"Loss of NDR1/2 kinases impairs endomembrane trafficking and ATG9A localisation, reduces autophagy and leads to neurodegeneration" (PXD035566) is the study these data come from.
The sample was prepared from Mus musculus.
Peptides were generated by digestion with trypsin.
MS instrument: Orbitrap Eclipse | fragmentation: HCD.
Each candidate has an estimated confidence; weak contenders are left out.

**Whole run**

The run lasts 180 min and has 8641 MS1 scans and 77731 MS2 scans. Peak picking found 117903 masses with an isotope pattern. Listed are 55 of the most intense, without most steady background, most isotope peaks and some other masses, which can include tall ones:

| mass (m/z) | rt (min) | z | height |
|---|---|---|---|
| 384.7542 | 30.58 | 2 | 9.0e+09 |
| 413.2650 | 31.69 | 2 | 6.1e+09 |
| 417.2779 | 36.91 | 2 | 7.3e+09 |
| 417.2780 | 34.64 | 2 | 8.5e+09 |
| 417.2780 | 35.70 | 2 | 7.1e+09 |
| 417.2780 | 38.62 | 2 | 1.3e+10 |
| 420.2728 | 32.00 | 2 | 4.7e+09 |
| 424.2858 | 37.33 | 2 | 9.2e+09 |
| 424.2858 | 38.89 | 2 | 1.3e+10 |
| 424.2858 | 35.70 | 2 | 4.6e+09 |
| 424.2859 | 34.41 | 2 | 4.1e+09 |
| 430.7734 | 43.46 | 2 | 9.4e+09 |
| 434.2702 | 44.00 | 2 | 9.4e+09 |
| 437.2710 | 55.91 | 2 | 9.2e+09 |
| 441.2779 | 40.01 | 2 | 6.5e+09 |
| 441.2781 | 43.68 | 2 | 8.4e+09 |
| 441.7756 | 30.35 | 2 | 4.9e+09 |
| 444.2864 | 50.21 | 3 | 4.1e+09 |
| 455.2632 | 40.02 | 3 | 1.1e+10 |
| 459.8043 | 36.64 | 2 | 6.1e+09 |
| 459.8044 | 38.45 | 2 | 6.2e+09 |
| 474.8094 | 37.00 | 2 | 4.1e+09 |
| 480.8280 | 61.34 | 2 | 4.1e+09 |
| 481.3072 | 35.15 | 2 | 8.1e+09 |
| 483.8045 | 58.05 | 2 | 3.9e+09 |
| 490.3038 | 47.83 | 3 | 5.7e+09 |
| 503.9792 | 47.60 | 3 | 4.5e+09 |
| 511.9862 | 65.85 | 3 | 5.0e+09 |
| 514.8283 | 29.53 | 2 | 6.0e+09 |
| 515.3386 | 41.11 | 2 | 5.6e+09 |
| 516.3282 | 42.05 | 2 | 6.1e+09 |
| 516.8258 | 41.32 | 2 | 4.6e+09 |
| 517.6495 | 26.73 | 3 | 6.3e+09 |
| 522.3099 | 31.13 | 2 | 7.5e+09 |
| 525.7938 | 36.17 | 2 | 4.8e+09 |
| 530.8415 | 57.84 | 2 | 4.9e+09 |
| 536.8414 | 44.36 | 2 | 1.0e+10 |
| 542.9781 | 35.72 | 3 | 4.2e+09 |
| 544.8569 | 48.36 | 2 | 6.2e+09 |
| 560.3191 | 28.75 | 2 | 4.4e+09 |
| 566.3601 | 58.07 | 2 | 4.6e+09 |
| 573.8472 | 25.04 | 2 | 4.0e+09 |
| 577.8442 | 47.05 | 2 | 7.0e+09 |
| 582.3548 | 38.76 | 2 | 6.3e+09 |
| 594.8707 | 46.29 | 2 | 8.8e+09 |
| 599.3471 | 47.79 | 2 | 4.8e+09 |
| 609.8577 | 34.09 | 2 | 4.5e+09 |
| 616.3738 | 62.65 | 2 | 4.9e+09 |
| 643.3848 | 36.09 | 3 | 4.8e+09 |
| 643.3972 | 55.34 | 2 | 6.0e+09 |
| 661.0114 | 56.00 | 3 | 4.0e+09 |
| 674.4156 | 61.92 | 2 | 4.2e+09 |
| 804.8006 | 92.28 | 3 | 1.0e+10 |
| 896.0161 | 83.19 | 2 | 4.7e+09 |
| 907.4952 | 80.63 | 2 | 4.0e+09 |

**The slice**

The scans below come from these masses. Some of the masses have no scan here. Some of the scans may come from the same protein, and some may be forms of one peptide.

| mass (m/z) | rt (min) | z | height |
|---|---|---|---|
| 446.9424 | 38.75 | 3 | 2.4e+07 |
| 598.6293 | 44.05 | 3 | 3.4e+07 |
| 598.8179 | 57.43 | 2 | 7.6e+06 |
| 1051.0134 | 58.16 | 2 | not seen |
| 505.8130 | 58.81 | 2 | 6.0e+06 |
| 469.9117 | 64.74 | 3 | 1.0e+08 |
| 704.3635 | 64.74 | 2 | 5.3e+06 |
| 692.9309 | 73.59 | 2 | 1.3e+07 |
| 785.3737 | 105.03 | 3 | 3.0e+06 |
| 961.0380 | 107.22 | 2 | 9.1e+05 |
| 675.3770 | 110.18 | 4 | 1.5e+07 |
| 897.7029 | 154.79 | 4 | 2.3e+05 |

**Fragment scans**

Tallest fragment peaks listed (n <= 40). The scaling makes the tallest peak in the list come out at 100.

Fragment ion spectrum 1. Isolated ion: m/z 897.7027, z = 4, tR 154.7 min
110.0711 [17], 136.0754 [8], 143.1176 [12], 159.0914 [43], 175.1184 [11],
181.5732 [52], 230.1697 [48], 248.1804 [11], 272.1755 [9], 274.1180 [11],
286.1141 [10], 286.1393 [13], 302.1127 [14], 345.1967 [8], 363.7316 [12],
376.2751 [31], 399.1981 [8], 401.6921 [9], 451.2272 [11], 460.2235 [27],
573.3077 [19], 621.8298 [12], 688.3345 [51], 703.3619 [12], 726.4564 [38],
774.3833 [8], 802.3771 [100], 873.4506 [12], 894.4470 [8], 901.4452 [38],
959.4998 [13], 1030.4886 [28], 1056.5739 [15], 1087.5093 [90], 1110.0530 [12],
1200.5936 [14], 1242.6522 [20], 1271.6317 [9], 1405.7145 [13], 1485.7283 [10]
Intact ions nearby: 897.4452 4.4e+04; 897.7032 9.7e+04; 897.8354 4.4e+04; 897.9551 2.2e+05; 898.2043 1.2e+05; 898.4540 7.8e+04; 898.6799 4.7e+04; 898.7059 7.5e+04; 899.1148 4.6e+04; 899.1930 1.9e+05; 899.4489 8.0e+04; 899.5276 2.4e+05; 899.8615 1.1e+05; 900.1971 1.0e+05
Matches: {"(+229.16)-DDLDNVEGIAVDWIGNNLYWTNDGHRK(+229.16)": "99%"}
Explained peaks: b5 802.3771 | b8 1087.5093 | b4 688.3345 | whole tag 230.1697 | imm(W) 159.0914 | y4 726.4564 | b6 901.4452 | y1 376.2751 | b7 1030.4886 | b2 460.2235 | y8 1242.6522 | b3 573.3077 | imm(H) 110.0711 | y7 1056.5739 | b9 1200.5936 | int DW 302.1127 | y9 1405.7145 | int VEG 286.1393 | y9²⁺ 703.3619 | y4²⁺ 363.7316 | a6 873.4506 | y8²⁺ 621.8298 | int DW-CO 274.1180 | int GNN 286.1141 | b12 1485.7283 | b10 1271.6317 | int IGNN 399.1981 | b1 345.1967 | imm(Y) 136.0754 | a5 774.3833

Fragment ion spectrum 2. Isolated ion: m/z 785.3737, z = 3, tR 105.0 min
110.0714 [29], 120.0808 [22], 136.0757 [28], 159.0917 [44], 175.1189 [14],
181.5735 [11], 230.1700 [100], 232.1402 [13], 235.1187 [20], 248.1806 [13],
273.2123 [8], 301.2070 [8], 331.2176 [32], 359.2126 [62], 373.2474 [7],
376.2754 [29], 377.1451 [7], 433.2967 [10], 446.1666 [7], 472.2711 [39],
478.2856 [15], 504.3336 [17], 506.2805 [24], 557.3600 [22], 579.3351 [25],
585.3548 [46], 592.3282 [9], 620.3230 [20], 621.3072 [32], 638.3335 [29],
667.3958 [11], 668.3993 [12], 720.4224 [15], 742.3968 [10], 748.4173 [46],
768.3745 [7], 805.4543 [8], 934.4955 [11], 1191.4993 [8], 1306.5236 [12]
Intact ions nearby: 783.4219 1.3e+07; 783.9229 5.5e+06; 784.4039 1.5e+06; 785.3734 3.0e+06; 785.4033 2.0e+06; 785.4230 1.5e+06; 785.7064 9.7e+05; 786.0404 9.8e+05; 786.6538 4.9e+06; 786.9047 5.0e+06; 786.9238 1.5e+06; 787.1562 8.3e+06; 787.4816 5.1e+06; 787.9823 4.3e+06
Matches: {"(+229.16)-AGNLYWIDC(+57.02)C(+57.02)EYPHIGR via the M+1 peak": "99%"}
Explained peaks: whole tag 230.1700 | b4 585.3548 | b5 748.4173 | imm(W) 159.0917 | b3 472.2711 | imm(H) 110.0714 | imm(Y) 136.0757 | y5 579.3351 | a4 557.3600 | a5 720.4224 | y1 175.1189 | y2 232.1402 | y10 1306.5236 | b6 934.4955 | y6 742.3968 | a1 273.2123 | y9 1191.4993 | b1 301.2070

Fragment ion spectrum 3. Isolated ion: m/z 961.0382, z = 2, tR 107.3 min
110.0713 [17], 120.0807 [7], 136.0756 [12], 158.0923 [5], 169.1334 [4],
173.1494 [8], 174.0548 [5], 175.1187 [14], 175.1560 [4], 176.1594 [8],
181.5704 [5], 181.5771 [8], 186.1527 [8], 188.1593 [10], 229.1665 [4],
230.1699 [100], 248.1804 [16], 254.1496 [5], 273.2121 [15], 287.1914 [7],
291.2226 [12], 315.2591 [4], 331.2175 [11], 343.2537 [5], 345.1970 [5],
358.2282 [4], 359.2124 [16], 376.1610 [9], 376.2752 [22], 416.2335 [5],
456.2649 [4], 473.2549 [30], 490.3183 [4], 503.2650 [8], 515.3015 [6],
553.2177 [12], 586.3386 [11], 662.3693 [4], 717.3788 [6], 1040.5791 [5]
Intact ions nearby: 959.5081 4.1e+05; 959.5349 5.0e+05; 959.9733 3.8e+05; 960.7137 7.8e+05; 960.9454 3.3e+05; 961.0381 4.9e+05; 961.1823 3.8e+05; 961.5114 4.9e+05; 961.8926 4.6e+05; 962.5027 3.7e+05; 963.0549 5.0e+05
Matches: {"(+229.16)-EPVGLSIDYVENK(+229.16)": "90%"}
Explained peaks: whole tag 230.1699 | y1 376.2752 | b1 359.2124 | imm(Y) 136.0756 | a1 331.2175 | b8 1040.5791 | y2 490.3183 | b2 456.2649

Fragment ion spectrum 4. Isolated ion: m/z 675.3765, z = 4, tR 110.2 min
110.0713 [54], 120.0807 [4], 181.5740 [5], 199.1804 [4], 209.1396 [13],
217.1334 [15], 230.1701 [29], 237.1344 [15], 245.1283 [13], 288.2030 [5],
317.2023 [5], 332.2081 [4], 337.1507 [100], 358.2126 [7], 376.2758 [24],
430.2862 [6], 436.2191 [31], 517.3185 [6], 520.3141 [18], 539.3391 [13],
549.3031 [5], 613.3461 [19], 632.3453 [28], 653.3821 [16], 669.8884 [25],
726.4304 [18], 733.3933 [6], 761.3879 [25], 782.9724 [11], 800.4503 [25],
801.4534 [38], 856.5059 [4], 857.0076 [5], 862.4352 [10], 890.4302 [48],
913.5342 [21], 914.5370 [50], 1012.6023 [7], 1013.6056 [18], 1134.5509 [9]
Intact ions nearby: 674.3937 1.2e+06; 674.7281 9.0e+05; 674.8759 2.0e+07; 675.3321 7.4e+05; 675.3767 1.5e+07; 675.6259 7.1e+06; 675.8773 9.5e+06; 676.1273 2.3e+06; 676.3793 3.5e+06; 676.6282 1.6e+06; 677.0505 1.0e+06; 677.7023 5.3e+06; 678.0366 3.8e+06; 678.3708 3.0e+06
Matches: {"(+229.16)-SLSDEEPFLILADQHEIRK(+229.16)": "99%"}
Explained peaks: imm(H) 110.0713 | b6 890.4302 | whole tag 230.1701 | b4 632.3453 | b5 761.3879 | y9²⁺ 669.8884 | y1 376.2758 | y8²⁺ 613.3461 | y10²⁺ 726.4304 | y6²⁺ 520.3141 | int PF-CO 217.1334 | int PF 245.1283 | y11²⁺ 782.9724 | a6 862.4352 | b8 1134.5509 | int PFL 358.2126 | b2 430.2862 | a5 733.3933 | b3 517.3185 | y12²⁺ 13C 857.0076 | b1 317.2023 | imm(F) 120.0807 | y12²⁺ 856.5059

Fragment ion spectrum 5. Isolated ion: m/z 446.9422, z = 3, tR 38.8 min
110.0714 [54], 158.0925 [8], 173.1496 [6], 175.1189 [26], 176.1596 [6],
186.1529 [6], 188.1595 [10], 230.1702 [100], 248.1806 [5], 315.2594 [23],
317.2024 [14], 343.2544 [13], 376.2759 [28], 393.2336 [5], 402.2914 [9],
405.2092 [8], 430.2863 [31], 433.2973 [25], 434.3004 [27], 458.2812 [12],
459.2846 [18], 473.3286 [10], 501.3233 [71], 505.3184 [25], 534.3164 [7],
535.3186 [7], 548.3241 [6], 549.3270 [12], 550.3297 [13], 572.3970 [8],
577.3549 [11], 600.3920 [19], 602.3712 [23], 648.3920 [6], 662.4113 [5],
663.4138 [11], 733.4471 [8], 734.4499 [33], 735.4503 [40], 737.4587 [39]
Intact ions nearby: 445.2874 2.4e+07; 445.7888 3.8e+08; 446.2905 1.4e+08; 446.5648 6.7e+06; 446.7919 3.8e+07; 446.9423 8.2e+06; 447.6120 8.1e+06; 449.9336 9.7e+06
Matches: {"(+229.16)-SIAVHPEK(+229.16)": "99%"}
Explained peaks: whole tag 230.1702 | b3 501.3233 | imm(H) 110.0714 | b2 430.2863 | y1 376.2759 | y2 505.3184 | y3 602.3712 | b4 600.3920 | b1 317.2024 | a3 473.3286 | a2 402.2914 | a4 572.3970

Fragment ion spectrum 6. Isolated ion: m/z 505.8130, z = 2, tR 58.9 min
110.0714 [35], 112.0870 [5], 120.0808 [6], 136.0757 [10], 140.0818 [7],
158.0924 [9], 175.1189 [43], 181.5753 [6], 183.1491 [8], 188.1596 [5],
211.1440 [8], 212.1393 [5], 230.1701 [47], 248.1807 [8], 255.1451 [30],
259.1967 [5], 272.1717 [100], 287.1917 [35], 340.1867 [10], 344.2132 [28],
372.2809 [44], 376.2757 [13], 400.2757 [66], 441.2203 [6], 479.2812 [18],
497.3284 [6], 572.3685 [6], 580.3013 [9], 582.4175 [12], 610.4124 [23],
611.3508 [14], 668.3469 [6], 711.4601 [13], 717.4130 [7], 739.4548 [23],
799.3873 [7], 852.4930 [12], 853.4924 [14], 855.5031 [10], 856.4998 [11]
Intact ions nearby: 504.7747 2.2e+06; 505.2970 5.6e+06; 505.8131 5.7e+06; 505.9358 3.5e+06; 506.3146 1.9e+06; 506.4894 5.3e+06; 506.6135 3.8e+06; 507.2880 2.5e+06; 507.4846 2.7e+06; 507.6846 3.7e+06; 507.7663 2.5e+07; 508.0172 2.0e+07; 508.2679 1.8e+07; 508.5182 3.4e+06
Matches: {"(+229.16)-GIPLEPR": "99%"}
Explained peaks: y2 272.1717 | b2 400.2757 | whole tag 230.1701 | a2 372.2809 | y1 175.1189 | b1 287.1917 | y2-NH3 255.1451 | b5 739.4548 | b4 610.4124 | y5 611.3508 | a5 711.4601 | a4 582.4175 | int PLE 340.1867 | y1-NH3 158.0924 | int IP 211.1440 | int IP-CO 183.1491 | b3 497.3284 | a1 259.1967 | imm(R-NH3) 112.0870
Likely interfering peptide: (+229.16)-NYPIMNLHER (3+), giving y3 441.2203 | y5 668.3469 | b4 717.4130 | y6 799.3873

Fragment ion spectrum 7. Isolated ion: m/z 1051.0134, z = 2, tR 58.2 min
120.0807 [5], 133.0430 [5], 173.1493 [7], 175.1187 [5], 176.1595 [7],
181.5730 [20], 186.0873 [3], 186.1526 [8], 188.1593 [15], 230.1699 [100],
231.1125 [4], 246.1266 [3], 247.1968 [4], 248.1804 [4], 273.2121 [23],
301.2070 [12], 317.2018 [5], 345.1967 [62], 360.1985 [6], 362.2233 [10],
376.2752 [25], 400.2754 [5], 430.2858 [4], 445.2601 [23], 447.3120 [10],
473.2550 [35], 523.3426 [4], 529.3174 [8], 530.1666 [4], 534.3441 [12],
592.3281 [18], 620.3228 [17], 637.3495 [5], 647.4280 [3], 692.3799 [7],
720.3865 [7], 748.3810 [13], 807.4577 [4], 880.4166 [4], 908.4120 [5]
Matches: {"(+229.16)-DQFQC(+57.02)SNGQC(+57.02)LSAK(+229.16)": "99%"}
Explained peaks: whole tag 230.1699 | b1 345.1967 | b2 473.2550 | y1 376.2752 | a2 445.2601 | a3 592.3281 | b3 620.3228 | b4 748.3810 | y3 534.3441 | y2 447.3120 | a4 720.3865 | a1 317.2018 | imm(F) 120.0807 | b5 908.4120 | imm(C(cam)) 133.0430 | a5 880.4166 | y2-NH3 430.2858 | y5 807.4577 | y4 647.4280 | int GQ 186.0873

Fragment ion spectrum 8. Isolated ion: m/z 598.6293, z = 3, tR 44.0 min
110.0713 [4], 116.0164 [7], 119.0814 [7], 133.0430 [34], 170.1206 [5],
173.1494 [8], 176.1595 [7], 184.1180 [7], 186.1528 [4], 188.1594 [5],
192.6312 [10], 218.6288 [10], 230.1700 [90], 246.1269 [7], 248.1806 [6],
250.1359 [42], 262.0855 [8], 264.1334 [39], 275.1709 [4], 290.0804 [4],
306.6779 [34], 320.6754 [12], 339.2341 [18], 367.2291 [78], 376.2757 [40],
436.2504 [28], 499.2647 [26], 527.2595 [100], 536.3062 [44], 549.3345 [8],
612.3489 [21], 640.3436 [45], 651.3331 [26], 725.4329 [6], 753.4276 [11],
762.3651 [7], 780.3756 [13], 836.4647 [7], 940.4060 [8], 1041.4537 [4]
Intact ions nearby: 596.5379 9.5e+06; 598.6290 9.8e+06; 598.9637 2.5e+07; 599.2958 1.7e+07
Matches: {"(+229.16)-HC(+57.02)LLTC(+57.02)EDC(+57.02)K(+229.16)": "99%"}
Explained peaks: b2 527.2595 | whole tag 230.1700 | b1 367.2291 | b3 640.3436 | y2 536.3062 | y1 376.2757 | b2²⁺ 264.1334 | imm(C(cam)) 133.0430 | y3 651.3331 | a2 499.2647 | a3 612.3489 | a1 339.2341 | y4 780.3756 | b3²⁺ 320.6754 | b4 753.4276 | int TC(+57.02) 262.0855 | y5 940.4060 | y4-H2O 762.3651 | b5-H2O 836.4647 | b1²⁺ 184.1180 | a4 725.4329 | y6 1041.4537 | imm(H) 110.0713 | int C(+57.02)E 290.0804

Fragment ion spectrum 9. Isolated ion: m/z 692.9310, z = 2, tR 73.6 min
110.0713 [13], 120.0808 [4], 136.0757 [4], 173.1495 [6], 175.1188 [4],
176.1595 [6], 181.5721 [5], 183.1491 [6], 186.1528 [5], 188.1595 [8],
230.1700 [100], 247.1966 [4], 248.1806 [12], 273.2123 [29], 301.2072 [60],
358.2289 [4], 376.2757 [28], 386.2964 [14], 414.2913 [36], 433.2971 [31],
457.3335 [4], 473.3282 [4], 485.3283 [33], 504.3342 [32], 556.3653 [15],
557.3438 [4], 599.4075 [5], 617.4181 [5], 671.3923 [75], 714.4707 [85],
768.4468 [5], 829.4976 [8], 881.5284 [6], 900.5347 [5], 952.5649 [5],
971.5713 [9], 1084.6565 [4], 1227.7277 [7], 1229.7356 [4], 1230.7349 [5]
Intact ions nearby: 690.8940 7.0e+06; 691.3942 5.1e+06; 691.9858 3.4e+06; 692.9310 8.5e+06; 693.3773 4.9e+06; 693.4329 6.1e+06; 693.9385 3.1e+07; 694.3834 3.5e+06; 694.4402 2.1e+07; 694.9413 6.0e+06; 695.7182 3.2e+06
Matches: {"(+229.16)-AIAADPIAGK(+229.16)": "99%"}
Explained peaks: whole tag 230.1700 | y5 714.4707 | b5 671.3923 | b1 301.2072 | b2 414.2913 | b3 485.3283 | y3 504.3342 | y2 433.2971 | a1 273.2123 | y1 376.2757 | b4 556.3653 | a2 386.2964 | y8 971.5713 | y6 829.4976 | b7 881.5284 | y4 617.4181 | y7 900.5347 | b6 768.4468 | b8 952.5649 | y4-H2O 599.4075 | y9 1084.6565 | a3 457.3335

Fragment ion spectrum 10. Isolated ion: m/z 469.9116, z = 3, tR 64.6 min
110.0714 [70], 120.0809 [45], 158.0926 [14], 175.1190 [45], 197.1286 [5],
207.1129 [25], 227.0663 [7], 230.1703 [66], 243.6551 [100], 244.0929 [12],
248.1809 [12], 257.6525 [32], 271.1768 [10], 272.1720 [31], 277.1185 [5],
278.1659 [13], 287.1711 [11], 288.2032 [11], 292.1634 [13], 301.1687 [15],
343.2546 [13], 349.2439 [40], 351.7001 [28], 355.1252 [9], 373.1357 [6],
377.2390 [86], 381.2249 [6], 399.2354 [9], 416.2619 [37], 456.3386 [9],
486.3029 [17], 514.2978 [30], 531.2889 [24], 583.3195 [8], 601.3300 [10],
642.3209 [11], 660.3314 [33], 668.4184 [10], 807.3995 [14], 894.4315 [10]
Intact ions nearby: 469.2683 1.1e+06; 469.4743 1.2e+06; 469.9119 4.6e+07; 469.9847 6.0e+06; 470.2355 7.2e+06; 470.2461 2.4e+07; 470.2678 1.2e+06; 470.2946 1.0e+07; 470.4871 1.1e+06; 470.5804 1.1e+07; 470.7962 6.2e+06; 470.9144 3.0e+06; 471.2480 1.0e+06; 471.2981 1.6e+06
Matches: {"(+229.16)-FHSFEDQLR": "99%"}
Explained peaks: b1 377.2390 | imm(H) 110.0714 | whole tag 230.1703 | imm(F) 120.0809 | y1 175.1190 | a1 349.2439 | y3 416.2619 | y5 660.3314 | b2²⁺ 257.6525 | b2 514.2978 | y4 531.2889 | a2 486.3029 | b3²⁺ 301.1687 | y1-NH3 158.0926 | y6 807.3995 | b3-H2O²⁺ 292.1634 | int DQ 244.0929 | y2 288.2032 | y5-H2O 642.3209 | b3 601.3300 | y7 894.4315 | y2-NH3 271.1768 | y3-NH3 399.2354 | int EDQ-H2O 355.1252 | b3-H2O 583.3195 | int EDQ 373.1357 | int FE 277.1185

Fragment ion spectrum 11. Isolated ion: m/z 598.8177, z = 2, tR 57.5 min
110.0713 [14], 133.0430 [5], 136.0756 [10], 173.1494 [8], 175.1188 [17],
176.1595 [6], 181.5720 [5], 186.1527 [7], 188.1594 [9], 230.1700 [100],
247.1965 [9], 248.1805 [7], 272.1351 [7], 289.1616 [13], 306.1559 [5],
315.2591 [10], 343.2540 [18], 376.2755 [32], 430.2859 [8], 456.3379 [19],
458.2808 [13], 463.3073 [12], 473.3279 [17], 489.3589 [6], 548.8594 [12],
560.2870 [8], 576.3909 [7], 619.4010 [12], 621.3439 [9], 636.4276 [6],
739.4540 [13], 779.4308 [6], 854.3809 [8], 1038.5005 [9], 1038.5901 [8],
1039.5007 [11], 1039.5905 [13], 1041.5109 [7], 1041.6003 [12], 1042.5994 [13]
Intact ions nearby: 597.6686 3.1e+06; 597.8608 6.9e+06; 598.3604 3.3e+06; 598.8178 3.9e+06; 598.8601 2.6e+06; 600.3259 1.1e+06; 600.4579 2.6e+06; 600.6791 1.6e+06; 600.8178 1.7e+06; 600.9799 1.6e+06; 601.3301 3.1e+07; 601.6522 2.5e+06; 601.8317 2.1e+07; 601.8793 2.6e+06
Matches: {"(+229.16)-LLYC(+57.02)ENR": "95%"}
Explained peaks: whole tag 230.1700 | b2 456.3379 | b1 343.2540 | y1 175.1188 | y2 289.1616 | b3 619.4010 | a1 315.2591 | imm(Y) 136.0756 | y6 854.3809 | y2-NH3 272.1351 | b4 779.4308 | imm(C(cam)) 133.0430

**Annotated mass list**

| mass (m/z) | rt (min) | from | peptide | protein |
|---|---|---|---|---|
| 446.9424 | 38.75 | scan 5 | (+229.16)-SIAVHPEK(+229.16) | Lrp1b |
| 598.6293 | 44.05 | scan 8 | (+229.16)-HC(+57.02)LLTC(+57.02)EDC(+57.02)K(+229.16) | Ociad2 |
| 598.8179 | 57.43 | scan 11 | (+229.16)-LLYC(+57.02)ENR | Lrp1b (or a close relative) |
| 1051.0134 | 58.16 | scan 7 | (+229.16)-DQFQC(+57.02)SNGQC(+57.02)LSAK(+229.16) | Lrp1b |
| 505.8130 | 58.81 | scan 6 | (+229.16)-GIPLEPR | Lrp1b |
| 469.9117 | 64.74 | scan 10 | (+229.16)-FHSFEDQLR | Ociad2 |
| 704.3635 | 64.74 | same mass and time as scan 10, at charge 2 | (+229.16)-FHSFEDQLR | Ociad2 |
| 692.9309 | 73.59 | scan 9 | (+229.16)-AIAADPIAGK(+229.16) | Lrp1b |
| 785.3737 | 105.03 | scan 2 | (+229.16)-AGNLYWIDC(+57.02)C(+57.02)EYPHIGR via the M+1 peak | Lrp1b |
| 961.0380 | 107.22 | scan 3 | (+229.16)-EPVGLSIDYVENK(+229.16) | Lrp1b |
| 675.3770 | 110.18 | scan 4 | (+229.16)-SLSDEEPFLILADQHEIRK(+229.16) | Lrp1b |
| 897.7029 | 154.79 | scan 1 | (+229.16)-DDLDNVEGIAVDWIGNNLYWTNDGHRK(+229.16) | Lrp1b |

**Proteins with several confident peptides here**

- Scans 1, 2, 3, 4, 5, 6, 7, 9 and 11: 9 peptides of Low-density lipoprotein receptor-related protein 1B (Lrp1b, Q9JI18). These scans cover residues 330-339, 596-622, 1734-1746, 1891-1897, 2000-2007, 2544-2550, 3009-3027, 3141-3157 and 3556-3569 of its 4599 residues. 1 of the peptides could also come from a close relative.
- Scans 8 and 10: 2 peptides of OCIA domain-containing protein 2 (Ociad2, Q9D8W7). These scans cover residues 110-118 and 129-138 of its 154 residues.